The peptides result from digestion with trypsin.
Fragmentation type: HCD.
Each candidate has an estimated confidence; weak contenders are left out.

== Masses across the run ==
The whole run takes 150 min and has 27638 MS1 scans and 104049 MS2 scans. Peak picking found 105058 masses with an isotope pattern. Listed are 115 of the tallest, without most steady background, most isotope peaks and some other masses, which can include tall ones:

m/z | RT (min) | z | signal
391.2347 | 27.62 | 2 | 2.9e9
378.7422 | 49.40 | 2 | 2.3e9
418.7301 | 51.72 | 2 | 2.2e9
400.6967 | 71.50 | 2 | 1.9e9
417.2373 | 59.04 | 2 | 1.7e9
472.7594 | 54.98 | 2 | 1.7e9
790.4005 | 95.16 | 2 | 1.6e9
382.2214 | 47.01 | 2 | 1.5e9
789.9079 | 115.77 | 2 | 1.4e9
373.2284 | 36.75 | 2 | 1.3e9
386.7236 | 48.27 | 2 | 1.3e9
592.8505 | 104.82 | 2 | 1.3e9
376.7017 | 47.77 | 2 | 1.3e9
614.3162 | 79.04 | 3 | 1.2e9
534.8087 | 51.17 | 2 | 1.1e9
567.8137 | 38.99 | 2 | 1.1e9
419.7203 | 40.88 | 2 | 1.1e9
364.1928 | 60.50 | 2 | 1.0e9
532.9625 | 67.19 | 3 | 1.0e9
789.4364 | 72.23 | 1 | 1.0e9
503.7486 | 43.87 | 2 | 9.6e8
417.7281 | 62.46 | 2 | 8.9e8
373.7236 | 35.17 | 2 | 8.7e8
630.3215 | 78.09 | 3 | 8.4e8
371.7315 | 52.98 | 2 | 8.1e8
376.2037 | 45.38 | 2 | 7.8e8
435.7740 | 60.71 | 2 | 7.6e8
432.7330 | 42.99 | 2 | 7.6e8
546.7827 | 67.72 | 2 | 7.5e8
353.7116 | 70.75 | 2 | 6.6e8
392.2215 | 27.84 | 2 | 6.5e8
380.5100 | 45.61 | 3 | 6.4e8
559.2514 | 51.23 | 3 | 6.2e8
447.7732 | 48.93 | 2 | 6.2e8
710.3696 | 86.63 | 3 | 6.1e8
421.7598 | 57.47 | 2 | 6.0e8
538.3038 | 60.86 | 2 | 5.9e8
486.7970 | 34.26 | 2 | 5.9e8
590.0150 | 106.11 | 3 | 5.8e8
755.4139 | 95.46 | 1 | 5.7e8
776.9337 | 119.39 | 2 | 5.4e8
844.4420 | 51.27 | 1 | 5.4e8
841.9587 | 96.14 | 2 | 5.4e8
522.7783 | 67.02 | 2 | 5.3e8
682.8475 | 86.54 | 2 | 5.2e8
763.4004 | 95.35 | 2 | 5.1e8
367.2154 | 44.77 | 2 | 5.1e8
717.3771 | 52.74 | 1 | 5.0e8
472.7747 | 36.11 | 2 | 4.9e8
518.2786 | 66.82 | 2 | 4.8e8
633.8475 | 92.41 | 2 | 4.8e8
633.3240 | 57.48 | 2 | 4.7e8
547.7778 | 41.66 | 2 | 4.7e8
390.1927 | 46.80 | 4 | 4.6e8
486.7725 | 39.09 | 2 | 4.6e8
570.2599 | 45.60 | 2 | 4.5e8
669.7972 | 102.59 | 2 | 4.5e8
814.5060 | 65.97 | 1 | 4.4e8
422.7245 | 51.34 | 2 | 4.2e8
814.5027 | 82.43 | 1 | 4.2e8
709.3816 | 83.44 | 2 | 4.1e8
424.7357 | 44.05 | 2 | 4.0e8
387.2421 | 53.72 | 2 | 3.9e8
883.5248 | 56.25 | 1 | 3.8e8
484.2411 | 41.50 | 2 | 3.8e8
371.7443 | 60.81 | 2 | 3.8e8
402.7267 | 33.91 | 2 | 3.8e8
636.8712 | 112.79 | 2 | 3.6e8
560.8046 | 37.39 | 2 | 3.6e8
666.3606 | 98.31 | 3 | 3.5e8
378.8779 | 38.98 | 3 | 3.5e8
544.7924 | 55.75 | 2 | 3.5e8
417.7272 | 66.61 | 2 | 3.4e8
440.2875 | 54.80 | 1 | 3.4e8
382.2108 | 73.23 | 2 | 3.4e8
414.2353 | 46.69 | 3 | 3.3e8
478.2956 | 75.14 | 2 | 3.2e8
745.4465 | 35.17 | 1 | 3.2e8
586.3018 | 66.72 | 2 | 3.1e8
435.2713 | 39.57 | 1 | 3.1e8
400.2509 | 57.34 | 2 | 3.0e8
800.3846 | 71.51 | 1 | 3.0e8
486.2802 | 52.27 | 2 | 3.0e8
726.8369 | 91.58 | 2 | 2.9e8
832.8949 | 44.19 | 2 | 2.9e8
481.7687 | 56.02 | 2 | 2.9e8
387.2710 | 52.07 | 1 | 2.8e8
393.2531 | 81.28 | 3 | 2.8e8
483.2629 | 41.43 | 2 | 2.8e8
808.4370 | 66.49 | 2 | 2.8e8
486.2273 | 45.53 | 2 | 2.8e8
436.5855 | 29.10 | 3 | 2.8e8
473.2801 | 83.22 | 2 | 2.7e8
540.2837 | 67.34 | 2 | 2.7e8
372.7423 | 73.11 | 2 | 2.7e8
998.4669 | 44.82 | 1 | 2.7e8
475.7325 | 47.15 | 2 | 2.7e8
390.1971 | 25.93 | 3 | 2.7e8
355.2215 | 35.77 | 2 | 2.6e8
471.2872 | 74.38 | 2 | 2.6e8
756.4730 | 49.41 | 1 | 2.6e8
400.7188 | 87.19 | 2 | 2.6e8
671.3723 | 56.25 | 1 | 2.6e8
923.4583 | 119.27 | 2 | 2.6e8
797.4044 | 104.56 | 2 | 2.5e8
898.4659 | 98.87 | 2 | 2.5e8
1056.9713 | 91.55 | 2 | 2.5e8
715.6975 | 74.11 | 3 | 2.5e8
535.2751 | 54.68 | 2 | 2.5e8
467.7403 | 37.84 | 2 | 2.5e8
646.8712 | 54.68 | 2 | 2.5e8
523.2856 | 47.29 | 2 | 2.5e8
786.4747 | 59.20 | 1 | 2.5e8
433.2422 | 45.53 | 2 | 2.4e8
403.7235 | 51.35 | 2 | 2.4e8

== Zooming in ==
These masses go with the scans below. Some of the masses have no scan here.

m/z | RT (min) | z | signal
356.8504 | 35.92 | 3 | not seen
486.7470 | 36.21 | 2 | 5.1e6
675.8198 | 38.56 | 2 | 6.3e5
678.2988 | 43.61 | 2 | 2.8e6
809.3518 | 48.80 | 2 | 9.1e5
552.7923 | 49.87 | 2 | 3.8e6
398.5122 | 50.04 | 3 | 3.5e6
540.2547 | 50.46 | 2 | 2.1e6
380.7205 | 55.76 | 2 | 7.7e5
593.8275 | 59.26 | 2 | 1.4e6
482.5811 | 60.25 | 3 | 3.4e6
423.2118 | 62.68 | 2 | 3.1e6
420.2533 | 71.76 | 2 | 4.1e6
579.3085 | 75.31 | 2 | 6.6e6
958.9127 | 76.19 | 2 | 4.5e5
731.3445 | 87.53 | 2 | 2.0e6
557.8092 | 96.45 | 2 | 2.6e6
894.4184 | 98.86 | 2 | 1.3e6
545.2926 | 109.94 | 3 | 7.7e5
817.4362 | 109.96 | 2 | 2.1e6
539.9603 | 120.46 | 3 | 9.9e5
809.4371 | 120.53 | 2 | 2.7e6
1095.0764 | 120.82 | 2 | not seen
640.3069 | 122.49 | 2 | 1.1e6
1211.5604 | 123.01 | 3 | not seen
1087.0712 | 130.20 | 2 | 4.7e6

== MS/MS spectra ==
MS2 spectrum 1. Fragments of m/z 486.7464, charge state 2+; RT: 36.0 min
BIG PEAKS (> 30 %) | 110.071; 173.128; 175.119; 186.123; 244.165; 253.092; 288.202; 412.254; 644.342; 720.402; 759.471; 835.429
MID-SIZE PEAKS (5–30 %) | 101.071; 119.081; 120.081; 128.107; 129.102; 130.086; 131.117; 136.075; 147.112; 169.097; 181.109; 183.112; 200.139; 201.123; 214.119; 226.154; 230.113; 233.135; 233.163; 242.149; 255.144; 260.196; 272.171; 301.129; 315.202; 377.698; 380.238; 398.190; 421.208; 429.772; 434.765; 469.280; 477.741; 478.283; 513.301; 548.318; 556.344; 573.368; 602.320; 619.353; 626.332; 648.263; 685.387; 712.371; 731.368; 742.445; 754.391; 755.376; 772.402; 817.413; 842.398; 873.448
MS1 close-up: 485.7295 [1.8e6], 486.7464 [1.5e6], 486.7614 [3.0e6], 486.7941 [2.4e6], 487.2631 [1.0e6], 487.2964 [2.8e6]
Plausible peptides:
- HDTALYPR (secure)
Peak annotations:
- y1 +R, 175.119
- y2 +P, 272.171
- y4 +LY, 548.318
- y5 +A, 619.353
- y6 +T, 720.402
- y7 +D, 835.429
- b2 +HD, 253.092
- y2-NH3, 255.144
- y7-H2O, 817.413
- parent-H2O++, 477.741
- immonium H, 110.071
- immonium Y, 136.075
Probably co-isolated: VTQMTPAPK [z=2] - y1 147.112, b2 201.123, y2 244.165, y3 315.202, y4 412.254, y5 513.301, y6 644.342, y7 772.402, y8 873.448

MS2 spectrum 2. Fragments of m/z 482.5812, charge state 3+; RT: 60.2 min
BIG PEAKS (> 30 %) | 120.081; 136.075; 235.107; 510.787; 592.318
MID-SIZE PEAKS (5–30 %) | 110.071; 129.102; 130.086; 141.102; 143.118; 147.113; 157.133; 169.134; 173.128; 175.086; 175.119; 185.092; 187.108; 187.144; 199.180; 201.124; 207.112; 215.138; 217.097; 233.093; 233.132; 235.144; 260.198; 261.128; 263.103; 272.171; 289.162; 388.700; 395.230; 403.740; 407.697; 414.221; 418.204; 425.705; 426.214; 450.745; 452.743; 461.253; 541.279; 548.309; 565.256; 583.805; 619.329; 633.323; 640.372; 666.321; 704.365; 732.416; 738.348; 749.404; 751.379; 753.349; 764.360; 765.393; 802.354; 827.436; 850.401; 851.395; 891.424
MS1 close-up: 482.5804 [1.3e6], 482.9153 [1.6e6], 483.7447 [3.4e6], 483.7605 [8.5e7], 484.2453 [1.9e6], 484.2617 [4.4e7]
Plausible peptides:
- DFYVDQIHRPR (secure)
Peak annotations:
- y1 +R, 175.119
- y2 +P, 272.171
- y6++, 403.740
- y7++ +D, 461.253
- y8++ +V, 510.787
- y9++ +Y, 592.318
- b2 +DF, 263.103
- y4-NH3, 548.309
- y6-NH3++, 395.230
- y7-NH3++, 452.743
- y9-NH3++, 583.805
- a2, 235.107
- immonium H, 110.071
- immonium F, 120.081
- immonium Y, 136.075

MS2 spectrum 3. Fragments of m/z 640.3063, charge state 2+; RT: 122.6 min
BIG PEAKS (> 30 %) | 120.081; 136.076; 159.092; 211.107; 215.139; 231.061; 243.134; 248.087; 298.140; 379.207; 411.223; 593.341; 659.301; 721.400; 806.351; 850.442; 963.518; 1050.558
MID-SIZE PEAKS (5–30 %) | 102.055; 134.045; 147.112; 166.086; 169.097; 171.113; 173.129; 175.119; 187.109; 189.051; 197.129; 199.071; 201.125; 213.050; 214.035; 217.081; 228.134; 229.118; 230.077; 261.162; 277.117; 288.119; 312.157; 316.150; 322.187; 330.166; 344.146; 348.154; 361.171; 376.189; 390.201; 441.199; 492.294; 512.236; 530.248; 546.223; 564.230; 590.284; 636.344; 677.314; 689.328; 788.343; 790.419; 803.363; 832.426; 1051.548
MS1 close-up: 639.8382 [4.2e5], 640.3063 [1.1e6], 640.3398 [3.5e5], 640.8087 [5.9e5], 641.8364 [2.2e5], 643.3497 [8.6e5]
Plausible peptides:
- EISEAFEILND (secure)
Peak annotations:
- y1 +D, 134.045
- y2 +N, 248.087
- y3 +L, 361.171
- b2 +EI, 243.134
- b3 +S, 330.166
- b5 +EA, 530.248
- b6 +F, 677.314
- b7 +E, 806.351
- y2-H2O, 230.077
- y2-NH3, 231.061
- y3-NH3, 344.146
- b3-H2O, 312.157
- b4-H2O, 441.199
- b5-H2O, 512.236
- b6-H2O, 659.301
- b7-H2O, 788.343
- a1, 102.055
- a2, 215.139
- internal-SEA, 288.119
- internal-EAF, 348.154
- internal-FEI, 390.201
- immonium F, 120.081

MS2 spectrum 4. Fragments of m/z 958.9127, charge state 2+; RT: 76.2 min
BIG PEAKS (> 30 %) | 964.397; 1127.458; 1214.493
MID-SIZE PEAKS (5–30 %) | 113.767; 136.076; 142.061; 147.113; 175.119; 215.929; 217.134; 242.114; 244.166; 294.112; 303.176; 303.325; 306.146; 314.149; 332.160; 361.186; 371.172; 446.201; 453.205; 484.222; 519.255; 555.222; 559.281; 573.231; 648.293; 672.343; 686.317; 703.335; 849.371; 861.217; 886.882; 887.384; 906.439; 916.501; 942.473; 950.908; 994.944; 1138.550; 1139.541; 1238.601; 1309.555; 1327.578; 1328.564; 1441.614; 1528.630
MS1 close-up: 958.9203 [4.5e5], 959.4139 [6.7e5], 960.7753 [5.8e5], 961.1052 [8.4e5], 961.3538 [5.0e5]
Plausible peptides:
- SGPFSNLSYDSNESEQR (secure)
Peak annotations:
- y1 +R, 175.119
- y2 +Q, 303.176
- y4 +SE, 519.255
- y5 +E, 648.293
- y7 +SN, 849.371
- y8 +D, 964.397
- y9 +Y, 1127.458
- y10 +S, 1214.493
- y11 +L, 1327.578
- y12 +N, 1441.614
- y13 +S, 1528.630
- y15++ +PF, 886.882
- b3 +SGP, 242.114
- b7, 703.335
- y9-H2O++, 555.222
- y11-H2O, 1309.555
- b4-H2O, 371.172
- b6-NH3, 573.231
- b7-NH3, 686.317
- internal-PFS-H2O, 314.149
- internal-PFS, 332.160
- internal-PFSN, 446.201
- immonium Y, 136.076
- y15++ isotope, 887.384

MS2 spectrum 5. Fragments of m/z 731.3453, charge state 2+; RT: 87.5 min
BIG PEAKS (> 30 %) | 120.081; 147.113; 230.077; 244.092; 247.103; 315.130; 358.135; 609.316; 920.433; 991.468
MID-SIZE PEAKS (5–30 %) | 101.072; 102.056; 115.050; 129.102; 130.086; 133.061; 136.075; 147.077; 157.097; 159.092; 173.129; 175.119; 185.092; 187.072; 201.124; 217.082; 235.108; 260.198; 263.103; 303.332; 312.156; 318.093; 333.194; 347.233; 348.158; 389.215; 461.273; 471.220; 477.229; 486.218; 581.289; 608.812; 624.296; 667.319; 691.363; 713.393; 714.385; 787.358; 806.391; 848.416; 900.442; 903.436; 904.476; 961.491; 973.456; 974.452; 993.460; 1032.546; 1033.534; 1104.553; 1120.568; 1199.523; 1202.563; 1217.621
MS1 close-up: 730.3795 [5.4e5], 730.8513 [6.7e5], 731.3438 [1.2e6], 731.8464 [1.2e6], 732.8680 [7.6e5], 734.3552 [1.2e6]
Plausible peptides:
- (+43.01)-ADQLANDTENSIK (uncertain)
- (+43.01)-ADQLANDTENSLK (uncertain)
I/L variants: identical fragment masses.
Peak annotations (first sequence):
- y1 +K, 147.113
- y2 +I, 260.198
- y3 +S, 347.233
- y4 +N, 461.273
- y6 +TE, 691.363
- y7 +D, 806.391
- y8 +N, 920.433
- y9 +A, 991.468
- y10 +L, 1104.553
- b1 +(+43.01)-A, 115.050
- b2 +D, 230.077
- b3 +Q, 358.135
- b4 +L, 471.220
- y1-H2O, 129.102
- y1-NH3, 130.086
- y9-H2O, 973.456
- y9-NH3, 974.452
- immonium Q, 101.072
- immonium E, 102.056

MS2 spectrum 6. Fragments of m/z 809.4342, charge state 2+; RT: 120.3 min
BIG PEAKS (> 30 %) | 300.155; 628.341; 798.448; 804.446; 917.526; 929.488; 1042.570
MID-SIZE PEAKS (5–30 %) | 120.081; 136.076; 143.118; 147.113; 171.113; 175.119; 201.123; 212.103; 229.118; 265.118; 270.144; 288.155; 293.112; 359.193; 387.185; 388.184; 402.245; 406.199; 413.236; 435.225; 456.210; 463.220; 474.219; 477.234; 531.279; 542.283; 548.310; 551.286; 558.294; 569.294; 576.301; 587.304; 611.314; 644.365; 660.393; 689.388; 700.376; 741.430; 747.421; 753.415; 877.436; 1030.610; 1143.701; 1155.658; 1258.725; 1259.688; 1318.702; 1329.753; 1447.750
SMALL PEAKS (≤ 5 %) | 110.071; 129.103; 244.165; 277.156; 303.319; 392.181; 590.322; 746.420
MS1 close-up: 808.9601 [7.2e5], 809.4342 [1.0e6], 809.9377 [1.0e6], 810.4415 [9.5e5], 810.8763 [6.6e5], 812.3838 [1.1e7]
Plausible peptides:
- AVEYLLMGIPENLR (secure)
Peak annotations:
- y1 +R, 175.119
- y3 +NL, 402.245
- y5 +PE, 628.341
- y6 +I, 741.430
- y7 +G, 798.448
- y8 +M, 929.488
- y9 +L, 1042.570
- y10 +L, 1155.658
- y11 +Y, 1318.702
- y12 +E, 1447.750
- b2 +AV, 171.113
- b3 +E, 300.155
- b4 +Y, 463.220
- b5 +L, 576.301
- b6 +L, 689.388
- b8 +MG, 877.436
- y5-NH3, 611.314
- b5-H2O, 558.294
- a2, 143.118
- a4, 435.225
- a5, 548.310
- internal-VE-CO, 201.123
- internal-VE, 229.118
- internal-EY-CO, 265.118
- internal-YL, 277.156
- internal-EY, 293.112
- internal-EYL-H2O, 388.184
- internal-VEY, 392.181
- internal-EYL, 406.199
- immonium Y, 136.076

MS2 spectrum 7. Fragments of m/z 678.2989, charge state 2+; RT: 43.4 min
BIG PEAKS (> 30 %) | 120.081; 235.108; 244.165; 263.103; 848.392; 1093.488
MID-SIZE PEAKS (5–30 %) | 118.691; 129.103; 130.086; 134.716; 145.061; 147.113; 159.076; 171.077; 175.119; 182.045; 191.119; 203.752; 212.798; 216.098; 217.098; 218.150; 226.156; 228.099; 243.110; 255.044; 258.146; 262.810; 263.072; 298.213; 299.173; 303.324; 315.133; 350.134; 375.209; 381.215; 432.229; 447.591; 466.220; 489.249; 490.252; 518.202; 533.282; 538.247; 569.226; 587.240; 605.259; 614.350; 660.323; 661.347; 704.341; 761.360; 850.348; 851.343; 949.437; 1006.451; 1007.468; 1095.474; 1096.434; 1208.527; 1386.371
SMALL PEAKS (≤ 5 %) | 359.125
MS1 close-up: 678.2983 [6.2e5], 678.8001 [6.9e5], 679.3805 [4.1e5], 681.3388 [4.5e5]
Plausible peptides:
- FDSGTSGSQNMPK (secure)
Peak annotations:
- y1 +K, 147.113
- y2 +P, 244.165
- y3 +M, 375.209
- y4 +N, 489.249
- y6 +SQ, 704.341
- y7 +G, 761.360
- y8 +S, 848.392
- y9 +T, 949.437
- y10 +G, 1006.451
- y11 +S, 1093.488
- y12 +D, 1208.527
- b2 +FD, 263.103
- b3 +S, 350.134
- y1-H2O, 129.103
- y1-NH3, 130.086
- y2-H2O, 226.156
- y9-H2O++, 466.220
- y11-H2O++, 538.247
- a2, 235.108
- internal-SG, 145.061
- internal-GT, 159.076
- internal-SQ, 216.098
- internal-QN, 243.110
- immonium F, 120.081

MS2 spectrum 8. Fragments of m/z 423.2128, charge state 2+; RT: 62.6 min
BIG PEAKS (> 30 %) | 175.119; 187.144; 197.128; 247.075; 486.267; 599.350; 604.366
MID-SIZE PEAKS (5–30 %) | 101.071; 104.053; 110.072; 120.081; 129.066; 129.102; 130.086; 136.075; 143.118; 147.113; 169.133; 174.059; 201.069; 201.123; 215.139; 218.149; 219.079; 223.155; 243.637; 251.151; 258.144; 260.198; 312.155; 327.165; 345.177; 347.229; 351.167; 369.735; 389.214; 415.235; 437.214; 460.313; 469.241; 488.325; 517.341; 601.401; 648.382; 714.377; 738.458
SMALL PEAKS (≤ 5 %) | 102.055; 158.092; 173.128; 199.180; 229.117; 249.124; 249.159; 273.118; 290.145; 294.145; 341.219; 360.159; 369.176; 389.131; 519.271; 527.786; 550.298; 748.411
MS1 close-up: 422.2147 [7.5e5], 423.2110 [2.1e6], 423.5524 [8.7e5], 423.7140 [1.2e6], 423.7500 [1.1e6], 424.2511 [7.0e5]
Plausible peptides:
- MDLPVDR (secure)
Peak annotations:
- y1 +R, 175.119
- y2 +D, 290.145
- y3 +V, 389.214
- y4 +P, 486.267
- y4++, 243.637
- y5 +L, 599.350
- y6 +D, 714.377
- b2 +MD, 247.075
- b3 +L, 360.159
- y1-NH3, 158.092
- y2-NH3, 273.118
- y4-NH3, 469.241
- a2, 219.079
- internal-PVD, 312.155
- immonium M, 104.053

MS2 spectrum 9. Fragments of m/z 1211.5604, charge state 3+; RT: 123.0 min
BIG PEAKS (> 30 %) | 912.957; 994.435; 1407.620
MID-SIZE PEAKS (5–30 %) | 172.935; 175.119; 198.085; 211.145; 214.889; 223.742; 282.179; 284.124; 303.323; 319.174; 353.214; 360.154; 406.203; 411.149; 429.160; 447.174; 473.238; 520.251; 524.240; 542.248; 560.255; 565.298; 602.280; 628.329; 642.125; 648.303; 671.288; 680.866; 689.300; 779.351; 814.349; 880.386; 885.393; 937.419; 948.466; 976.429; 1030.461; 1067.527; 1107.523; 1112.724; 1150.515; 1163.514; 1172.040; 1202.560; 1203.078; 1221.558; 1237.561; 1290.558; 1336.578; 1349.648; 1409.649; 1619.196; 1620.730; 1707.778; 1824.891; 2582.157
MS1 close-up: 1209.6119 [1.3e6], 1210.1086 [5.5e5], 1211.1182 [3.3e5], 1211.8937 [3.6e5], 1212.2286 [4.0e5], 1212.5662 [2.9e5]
Plausible peptides:
- EDTTIEPDFIEPDAPLAASGGVADNIGGTMQNSGSR (secure)
Peak annotations:
- y1 +R, 175.119
- y3 +GS, 319.174
- y4 +S, 406.203
- y5 +N, 520.251
- y6 +Q, 648.303
- y7 +M, 779.351
- y8 +T, 880.386
- y9 +G, 937.419
- y10 +G, 994.435
- y11 +I, 1107.523
- y12 +N, 1221.558
- y13 +D, 1336.578
- y14 +A, 1407.620
- y17 +GGV, 1620.730
- y18 +S, 1707.778
- y25++, 1172.040
- b4, 447.174
- b5 +I, 560.255
- b6 +E, 689.300
- b11, 1290.558
- y10-H2O, 976.429
- y12-H2O++, 602.280
- b4-H2O, 429.160
- b5-H2O, 542.248
- b6-H2O, 671.288
- internal-PL, 211.145
- internal-APL, 282.179
- internal-PDA, 284.124
- internal-PDF, 360.154
- internal-PDFI, 473.238
- internal-PDAPLA, 565.298

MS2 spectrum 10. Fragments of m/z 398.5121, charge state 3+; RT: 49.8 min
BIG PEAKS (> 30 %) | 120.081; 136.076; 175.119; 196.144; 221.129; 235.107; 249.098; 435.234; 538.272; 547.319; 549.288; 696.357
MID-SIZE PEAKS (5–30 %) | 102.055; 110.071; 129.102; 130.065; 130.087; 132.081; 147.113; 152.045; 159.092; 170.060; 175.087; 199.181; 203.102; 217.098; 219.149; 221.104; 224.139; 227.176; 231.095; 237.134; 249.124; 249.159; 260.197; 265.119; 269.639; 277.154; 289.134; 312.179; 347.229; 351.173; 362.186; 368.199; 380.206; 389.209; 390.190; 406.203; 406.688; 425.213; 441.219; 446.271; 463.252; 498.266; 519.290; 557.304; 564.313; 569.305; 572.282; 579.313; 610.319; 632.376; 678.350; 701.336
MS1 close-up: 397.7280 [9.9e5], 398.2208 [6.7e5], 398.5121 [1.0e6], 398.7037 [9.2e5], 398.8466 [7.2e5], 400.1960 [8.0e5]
Plausible peptides:
- DFTEYPEHR (secure)
Peak annotations:
- y1 +R, 175.119
- y2 +H, 312.179
- y3 +E, 441.219
- y4 +P, 538.272
- y4++, 269.639
- y5 +Y, 701.336
- y5++, 351.173
- y6-H2O++, 406.688
- a2, 235.107
- immonium E, 102.055
- immonium H, 110.071
- immonium F, 120.081
- immonium Y, 136.076

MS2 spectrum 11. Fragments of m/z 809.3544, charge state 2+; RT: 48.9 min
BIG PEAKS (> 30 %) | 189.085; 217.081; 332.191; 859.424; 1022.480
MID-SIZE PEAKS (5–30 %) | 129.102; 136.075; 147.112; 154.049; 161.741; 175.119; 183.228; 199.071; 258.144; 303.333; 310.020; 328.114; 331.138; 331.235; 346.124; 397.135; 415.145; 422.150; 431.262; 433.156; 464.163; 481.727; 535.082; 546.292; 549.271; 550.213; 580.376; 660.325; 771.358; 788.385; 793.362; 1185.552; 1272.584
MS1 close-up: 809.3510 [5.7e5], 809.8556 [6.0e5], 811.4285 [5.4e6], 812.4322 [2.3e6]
Plausible peptides:
- SEESYYAQNDVGQK (secure)
Peak annotations:
- y1 +K, 147.112
- y3 +GQ, 332.191
- y4 +V, 431.262
- y5 +D, 546.292
- y6 +N, 660.325
- y7 +Q, 788.385
- y8 +A, 859.424
- y9 +Y, 1022.480
- y10 +Y, 1185.552
- y11 +S, 1272.584
- b2 +SE, 217.081
- b3 +E, 346.124
- b4 +S, 433.156
- y1-H2O, 129.102
- y2-NH3, 258.144
- y7-NH3, 771.358
- b2-H2O, 199.071
- b3-H2O, 328.114
- b4-H2O, 415.145
- a2, 189.085
- immonium Y, 136.075

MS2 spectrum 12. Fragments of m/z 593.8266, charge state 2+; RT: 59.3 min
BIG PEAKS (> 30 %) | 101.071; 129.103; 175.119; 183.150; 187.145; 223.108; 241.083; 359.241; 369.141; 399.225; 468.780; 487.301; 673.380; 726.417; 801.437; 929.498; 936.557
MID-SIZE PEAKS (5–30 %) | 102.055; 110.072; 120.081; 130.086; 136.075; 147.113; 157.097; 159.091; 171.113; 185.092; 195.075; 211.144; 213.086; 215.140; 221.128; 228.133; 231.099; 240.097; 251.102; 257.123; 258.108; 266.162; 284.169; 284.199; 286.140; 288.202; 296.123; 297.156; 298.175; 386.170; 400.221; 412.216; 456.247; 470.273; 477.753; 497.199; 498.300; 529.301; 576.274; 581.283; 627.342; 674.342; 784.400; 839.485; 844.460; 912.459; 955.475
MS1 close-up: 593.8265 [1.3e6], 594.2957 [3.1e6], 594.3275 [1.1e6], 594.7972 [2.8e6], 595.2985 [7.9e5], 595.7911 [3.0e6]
Plausible peptides:
- TLQGIANQVDK (probable)
Peak annotations:
- y1 +K, 147.113
- y8, 844.460
- b2 +TL, 215.140
- b4 +QG, 400.221
- y1-H2O, 129.103
- y1-NH3, 130.086
- y9-H2O++, 477.753
- a2, 187.145
- immonium Q, 101.071

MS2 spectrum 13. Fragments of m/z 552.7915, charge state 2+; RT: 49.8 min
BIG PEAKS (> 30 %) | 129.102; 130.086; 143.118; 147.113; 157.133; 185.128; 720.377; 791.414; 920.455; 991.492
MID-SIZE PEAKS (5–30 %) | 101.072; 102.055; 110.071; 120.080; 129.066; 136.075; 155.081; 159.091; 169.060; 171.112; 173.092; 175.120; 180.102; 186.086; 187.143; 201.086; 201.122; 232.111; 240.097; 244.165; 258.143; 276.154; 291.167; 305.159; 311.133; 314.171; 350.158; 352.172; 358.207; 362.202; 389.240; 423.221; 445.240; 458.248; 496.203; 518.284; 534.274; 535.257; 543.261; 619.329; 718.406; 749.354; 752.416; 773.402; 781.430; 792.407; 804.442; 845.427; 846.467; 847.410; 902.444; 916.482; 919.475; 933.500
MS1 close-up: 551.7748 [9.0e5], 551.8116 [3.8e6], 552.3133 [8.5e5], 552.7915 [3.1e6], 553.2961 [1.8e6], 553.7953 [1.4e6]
Plausible peptides:
- LAEATTELEK (secure)
Peak annotations:
- y1 +K, 147.113
- y2 +E, 276.154
- y3 +L, 389.240
- y4 +E, 518.284
- y5 +T, 619.329
- y6 +T, 720.377
- y7 +A, 791.414
- y8 +E, 920.455
- y9 +A, 991.492
- b2 +LA, 185.128
- b3 +E, 314.171
- y1-H2O, 129.102
- y1-NH3, 130.086
- y2-H2O, 258.143
- y7-H2O, 773.402
- y8-H2O, 902.444
- a2, 157.133
- internal-AT-H2O, 155.081
- internal-AT, 173.092
- internal-AE, 201.086
- immonium E, 102.055

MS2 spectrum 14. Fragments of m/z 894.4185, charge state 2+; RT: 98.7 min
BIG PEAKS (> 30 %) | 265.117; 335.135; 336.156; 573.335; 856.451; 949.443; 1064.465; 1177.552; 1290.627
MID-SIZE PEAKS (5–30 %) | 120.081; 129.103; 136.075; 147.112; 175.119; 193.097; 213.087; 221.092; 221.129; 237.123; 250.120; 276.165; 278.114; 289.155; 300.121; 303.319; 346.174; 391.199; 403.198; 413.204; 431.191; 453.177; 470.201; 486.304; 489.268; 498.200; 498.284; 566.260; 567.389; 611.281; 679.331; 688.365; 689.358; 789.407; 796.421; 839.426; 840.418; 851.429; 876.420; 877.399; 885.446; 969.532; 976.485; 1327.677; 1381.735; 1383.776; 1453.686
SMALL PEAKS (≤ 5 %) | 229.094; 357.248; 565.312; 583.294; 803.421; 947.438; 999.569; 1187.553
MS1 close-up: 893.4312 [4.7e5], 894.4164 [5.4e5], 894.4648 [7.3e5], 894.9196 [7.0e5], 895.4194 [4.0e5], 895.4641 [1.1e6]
Plausible peptides:
- GYNYILDC(+57.02)TDSPLTR (secure)
Peak annotations:
- y1 +R, 175.119
- y2 +T, 276.165
- y4 +PL, 486.304
- y5 +S, 573.335
- y6 +D, 688.365
- y7 +T, 789.407
- y8 +C(+57.02), 949.443
- y9 +D, 1064.465
- y10 +L, 1177.552
- y11 +I, 1290.627
- y12 +Y, 1453.686
- b2 +GY, 221.092
- b3 +N, 335.135
- b4 +Y, 498.200
- b5 +I, 611.281
- a2, 193.097
- a4, 470.201
- internal-YN-CO, 250.120
- internal-YN, 278.114
- internal-DSP, 300.121
- internal-NYI, 391.199
- internal-DSPL, 413.204
- immonium Y, 136.075

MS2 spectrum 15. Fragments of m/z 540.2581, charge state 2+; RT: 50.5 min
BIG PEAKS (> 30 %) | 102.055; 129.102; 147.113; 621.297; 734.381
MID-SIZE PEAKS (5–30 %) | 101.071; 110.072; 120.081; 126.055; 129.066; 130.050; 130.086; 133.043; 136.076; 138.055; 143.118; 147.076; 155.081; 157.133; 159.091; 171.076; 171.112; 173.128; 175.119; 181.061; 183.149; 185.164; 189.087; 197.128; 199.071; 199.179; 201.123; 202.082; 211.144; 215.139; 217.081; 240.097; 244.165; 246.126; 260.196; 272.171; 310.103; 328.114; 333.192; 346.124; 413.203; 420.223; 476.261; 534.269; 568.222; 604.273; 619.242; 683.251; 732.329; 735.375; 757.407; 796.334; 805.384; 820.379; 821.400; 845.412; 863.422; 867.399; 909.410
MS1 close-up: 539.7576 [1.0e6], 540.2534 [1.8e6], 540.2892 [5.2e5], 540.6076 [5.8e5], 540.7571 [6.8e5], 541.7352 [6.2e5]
Plausible peptides:
- ESEISNSWK (probable)
Peak annotations:
- y1 +K, 147.113
- y2 +W, 333.192
- y3 +S, 420.223
- y4 +N, 534.269
- y5 +S, 621.297
- y6 +I, 734.381
- y7 +E, 863.422
- b2 +ES, 217.081
- b3 +E, 346.124
- y1-H2O, 129.102
- y1-NH3, 130.086
- y5-NH3, 604.273
- y7-H2O, 845.412
- b2-H2O, 199.071
- b3-H2O, 328.114
- a1, 102.055
- a2, 189.087
- internal-IS-CO, 173.128
- internal-IS, 201.123
- internal-SN, 202.082
- immonium W, 159.091

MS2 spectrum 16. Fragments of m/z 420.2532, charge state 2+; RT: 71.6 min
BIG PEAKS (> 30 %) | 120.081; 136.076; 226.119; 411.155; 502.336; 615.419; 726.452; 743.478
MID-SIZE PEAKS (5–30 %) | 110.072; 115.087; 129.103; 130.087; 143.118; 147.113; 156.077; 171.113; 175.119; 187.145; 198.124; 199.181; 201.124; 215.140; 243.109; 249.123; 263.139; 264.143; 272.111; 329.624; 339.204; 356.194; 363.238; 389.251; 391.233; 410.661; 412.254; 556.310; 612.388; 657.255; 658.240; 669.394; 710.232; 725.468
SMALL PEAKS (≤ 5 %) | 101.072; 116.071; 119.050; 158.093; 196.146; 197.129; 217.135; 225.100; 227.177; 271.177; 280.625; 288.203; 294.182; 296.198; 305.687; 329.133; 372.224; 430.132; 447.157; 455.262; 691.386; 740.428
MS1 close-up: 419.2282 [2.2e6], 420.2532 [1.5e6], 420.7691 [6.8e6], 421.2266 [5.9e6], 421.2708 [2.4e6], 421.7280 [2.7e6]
Plausible peptides:
- VALTVLSH (probable)
Peak annotations:
- y1 +H, 156.077
- y2 +S, 243.109
- y3 +L, 356.194
- y4 +V, 455.262
- y5 +T, 556.310
- y6 +L, 669.394
- y7 +A, 740.428
- b2 +VA, 171.113
- y2-H2O, 225.100
- a2, 143.118
- immonium H, 110.072

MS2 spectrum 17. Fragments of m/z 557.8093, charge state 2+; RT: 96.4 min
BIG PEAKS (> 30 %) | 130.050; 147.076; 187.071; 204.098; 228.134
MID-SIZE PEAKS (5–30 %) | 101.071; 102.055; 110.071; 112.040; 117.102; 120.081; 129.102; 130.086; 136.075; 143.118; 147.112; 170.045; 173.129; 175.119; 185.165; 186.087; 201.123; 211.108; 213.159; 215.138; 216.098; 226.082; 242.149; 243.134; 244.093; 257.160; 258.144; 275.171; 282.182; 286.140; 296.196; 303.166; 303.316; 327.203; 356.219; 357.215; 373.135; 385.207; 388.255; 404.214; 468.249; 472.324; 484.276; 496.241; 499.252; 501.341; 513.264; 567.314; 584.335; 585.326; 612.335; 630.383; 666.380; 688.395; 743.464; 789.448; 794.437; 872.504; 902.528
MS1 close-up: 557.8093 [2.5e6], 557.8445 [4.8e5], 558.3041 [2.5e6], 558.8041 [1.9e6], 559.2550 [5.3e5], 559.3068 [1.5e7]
Plausible peptides:
- VQVGDIVTVGQ (secure)
Peak annotations:
- y1 +Q, 147.076
- y2 +G, 204.098
- y3 +V, 303.166
- y4 +T, 404.214
- b2 +VQ, 228.134
- b3 +V, 327.203
- b5 +GD, 499.252
- b6 +I, 612.335
- y1-NH3, 130.050
- y2-H2O, 186.087
- y2-NH3, 187.071
- y3-NH3, 286.140
- b2-NH3, 211.108
- b8-H2O, 794.437
- a6, 584.335
- internal-TVG, 258.144
- internal-VTVG, 357.215
- internal-VGDI, 385.207
- immonium Q, 101.071

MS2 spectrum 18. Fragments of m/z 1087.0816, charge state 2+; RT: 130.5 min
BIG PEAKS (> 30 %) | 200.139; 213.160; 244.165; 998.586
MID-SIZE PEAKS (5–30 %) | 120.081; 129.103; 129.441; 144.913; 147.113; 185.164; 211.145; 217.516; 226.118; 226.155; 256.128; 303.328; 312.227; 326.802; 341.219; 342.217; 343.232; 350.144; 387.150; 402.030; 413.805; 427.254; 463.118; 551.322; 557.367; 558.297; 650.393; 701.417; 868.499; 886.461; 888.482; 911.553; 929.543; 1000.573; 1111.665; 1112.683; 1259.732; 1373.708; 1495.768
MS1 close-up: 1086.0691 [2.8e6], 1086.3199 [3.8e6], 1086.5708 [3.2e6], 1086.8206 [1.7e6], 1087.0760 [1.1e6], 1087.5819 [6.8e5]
Plausible peptides:
- IVVDMQNDFISPLGSLTVPK (secure)
Peak annotations:
- y1 +K, 147.113
- y2 +P, 244.165
- y3 +V, 343.232
- y5 +LT, 557.367
- y7 +GS, 701.417
- y9 +PL, 911.553
- y10 +S, 998.586
- y11 +I, 1111.665
- b2 +IV, 213.160
- b3 +V, 312.227
- b4 +D, 427.254
- b5 +M, 558.297
- y1-H2O, 129.103
- y2-H2O, 226.155
- a2, 185.164
- internal-PL, 211.145
- immonium F, 120.081

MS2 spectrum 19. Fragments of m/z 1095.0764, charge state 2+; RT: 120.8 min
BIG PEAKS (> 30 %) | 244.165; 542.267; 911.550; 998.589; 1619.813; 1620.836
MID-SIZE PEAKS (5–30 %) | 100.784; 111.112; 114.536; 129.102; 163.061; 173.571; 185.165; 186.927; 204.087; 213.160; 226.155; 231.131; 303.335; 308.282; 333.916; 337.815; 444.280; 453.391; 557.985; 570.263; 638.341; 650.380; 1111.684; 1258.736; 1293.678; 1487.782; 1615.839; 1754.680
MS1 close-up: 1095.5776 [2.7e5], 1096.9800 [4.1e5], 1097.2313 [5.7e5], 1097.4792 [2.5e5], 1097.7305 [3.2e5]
Against scan 18, the neutral mass is about 15.99 Da heavier. The peaks in common include scan 18's b2, y2, y9, y10 and y11.
Plausible peptides:
- IVVDM(+15.99)QNDFISPLGSLTVPK (probable)
Peak annotations:
- y2 +PK, 244.165
- y4 +TV, 444.280
- y9, 911.550
- y10 +S, 998.589
- y11 +I, 1111.684
- y12 +F, 1258.736
- y14 +ND, 1487.782
- y15 +Q, 1615.839
- b2 +IV, 213.160
- y1-H2O, 129.102
- y2-H2O, 226.155
- a2, 185.165

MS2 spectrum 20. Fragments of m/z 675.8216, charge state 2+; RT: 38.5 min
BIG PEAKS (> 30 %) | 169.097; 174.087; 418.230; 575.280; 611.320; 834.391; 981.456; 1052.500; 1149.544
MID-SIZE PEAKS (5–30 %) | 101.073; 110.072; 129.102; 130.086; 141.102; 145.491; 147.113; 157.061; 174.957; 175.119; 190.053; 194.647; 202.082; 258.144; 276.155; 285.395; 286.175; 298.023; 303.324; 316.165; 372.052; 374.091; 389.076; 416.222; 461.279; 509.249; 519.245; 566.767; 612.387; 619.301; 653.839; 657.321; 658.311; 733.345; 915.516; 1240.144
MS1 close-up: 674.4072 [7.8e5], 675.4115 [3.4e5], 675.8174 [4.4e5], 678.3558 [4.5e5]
Plausible peptides:
- NSPAFTNSNPSSK (secure)
Peak annotations:
- y1 +K, 147.113
- y4 +PSS, 418.230
- y6 +SN, 619.301
- y7 +N, 733.345
- y8 +T, 834.391
- y9 +F, 981.456
- y10 +A, 1052.500
- y11 +P, 1149.544
- y11++, 575.280
- b2 +NS, 202.082
- y1-H2O, 129.102
- y1-NH3, 130.086
- y11-NH3++, 566.767
- a2, 174.087
- internal-PA-CO, 141.102
- internal-PA, 169.097
- internal-PAF, 316.165

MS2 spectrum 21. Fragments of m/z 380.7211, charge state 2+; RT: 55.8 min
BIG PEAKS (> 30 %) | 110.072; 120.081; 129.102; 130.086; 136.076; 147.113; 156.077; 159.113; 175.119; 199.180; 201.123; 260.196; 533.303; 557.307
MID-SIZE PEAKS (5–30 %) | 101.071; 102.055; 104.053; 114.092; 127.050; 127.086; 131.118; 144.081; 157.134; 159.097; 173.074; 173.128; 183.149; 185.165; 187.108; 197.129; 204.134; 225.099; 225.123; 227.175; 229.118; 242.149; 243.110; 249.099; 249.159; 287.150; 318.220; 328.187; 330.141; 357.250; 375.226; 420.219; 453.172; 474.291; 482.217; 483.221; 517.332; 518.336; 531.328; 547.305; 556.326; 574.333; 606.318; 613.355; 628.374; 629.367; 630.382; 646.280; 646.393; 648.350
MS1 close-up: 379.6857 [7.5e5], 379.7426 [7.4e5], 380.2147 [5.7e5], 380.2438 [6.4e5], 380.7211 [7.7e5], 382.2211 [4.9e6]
Plausible peptides: unknown

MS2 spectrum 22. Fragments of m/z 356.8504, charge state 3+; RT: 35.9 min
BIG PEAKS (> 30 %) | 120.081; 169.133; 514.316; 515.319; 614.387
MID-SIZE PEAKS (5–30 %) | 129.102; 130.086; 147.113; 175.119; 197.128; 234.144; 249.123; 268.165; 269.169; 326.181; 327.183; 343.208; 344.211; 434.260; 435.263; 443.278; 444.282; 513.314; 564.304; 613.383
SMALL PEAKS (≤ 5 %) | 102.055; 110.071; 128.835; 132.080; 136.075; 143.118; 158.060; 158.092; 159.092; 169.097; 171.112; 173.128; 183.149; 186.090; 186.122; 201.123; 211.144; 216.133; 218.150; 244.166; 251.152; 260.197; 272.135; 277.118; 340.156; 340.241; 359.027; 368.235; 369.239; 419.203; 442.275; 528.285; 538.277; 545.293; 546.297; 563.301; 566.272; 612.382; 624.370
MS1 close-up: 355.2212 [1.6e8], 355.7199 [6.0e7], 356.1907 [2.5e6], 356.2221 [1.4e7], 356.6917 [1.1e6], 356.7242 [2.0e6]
Plausible peptides: none found

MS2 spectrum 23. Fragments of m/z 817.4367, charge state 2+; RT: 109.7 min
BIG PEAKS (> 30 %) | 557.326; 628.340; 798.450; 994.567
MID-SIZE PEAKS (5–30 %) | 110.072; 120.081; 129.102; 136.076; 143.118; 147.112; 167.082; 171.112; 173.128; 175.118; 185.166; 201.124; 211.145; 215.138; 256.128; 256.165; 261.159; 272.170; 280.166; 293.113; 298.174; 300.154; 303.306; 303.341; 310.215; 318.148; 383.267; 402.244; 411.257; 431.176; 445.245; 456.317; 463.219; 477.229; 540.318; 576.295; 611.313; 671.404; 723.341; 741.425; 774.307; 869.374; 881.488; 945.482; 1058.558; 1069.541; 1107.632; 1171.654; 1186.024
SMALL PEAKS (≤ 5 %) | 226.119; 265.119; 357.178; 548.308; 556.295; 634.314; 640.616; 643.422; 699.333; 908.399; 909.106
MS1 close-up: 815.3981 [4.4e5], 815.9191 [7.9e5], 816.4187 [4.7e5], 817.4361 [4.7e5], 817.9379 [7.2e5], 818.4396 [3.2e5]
Compared with scan 6, the neutral mass is about 16.00 Da heavier. Recurring here: scan 6's b3, b4, b5, y1, y3, y5, y6 and y7. Moved by the same mass: scan 6's y8 to 945.482, y9 to 1058.558, y10 to 1171.654.
Plausible peptides:
- AVEYLLM(+15.99)GIPENLR (secure)
Peak annotations:
- y1 +R, 175.118
- y3 +NL, 402.244
- y5 +PE, 628.340
- y6 +I, 741.425
- y7 +G, 798.450
- y8 +M(+15.99), 945.482
- y9 +L, 1058.558
- y10 +L, 1171.654
- b2 +AV, 171.112
- b3 +E, 300.154
- b4 +Y, 463.219
- b5 +L, 576.295
- y5-NH3, 611.313
- y8-CH4SO, 881.488
- y9-CH4SO, 994.567
- a2, 143.118
- a5, 548.308
- internal-IP, 211.145
- internal-EY-CO, 265.119
- internal-EY, 293.113
- internal-LM(+15.99)G, 318.148
- internal-ENL, 357.178
- immonium Y, 136.076

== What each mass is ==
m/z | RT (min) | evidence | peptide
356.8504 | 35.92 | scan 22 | unlabelled
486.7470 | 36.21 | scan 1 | HDTALYPR
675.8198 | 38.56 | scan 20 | NSPAFTNSNPSSK
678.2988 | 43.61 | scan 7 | FDSGTSGSQNMPK
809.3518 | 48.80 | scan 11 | SEESYYAQNDVGQK
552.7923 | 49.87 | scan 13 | LAEATTELEK
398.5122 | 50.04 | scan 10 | DFTEYPEHR
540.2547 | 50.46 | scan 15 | ESEISNSWK
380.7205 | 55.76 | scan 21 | unlabelled
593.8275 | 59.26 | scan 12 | TLQGIANQVDK
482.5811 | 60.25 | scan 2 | DFYVDQIHRPR
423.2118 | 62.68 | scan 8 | MDLPVDR
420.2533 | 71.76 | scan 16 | VALTVLSH
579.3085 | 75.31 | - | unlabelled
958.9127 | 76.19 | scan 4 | SGPFSNLSYDSNESEQR
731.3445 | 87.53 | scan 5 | (+43.01)-ADQLANDTENSIK (I or L uncertain)
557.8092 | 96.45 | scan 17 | VQVGDIVTVGQ
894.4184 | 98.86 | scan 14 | GYNYILDC(+57.02)TDSPLTR
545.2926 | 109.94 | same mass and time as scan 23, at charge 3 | AVEYLLM(+15.99)GIPENLR
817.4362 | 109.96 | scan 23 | AVEYLLM(+15.99)GIPENLR
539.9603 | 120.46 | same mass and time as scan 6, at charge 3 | AVEYLLMGIPENLR
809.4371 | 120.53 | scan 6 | AVEYLLMGIPENLR
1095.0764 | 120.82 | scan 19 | IVVDM(+15.99)QNDFISPLGSLTVPK
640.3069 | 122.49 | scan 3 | EISEAFEILND
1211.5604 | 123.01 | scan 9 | EDTTIEPDFIEPDAPLAASGGVADNIGGTMQNSGSR
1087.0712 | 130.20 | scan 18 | IVVDMQNDFISPLGSLTVPK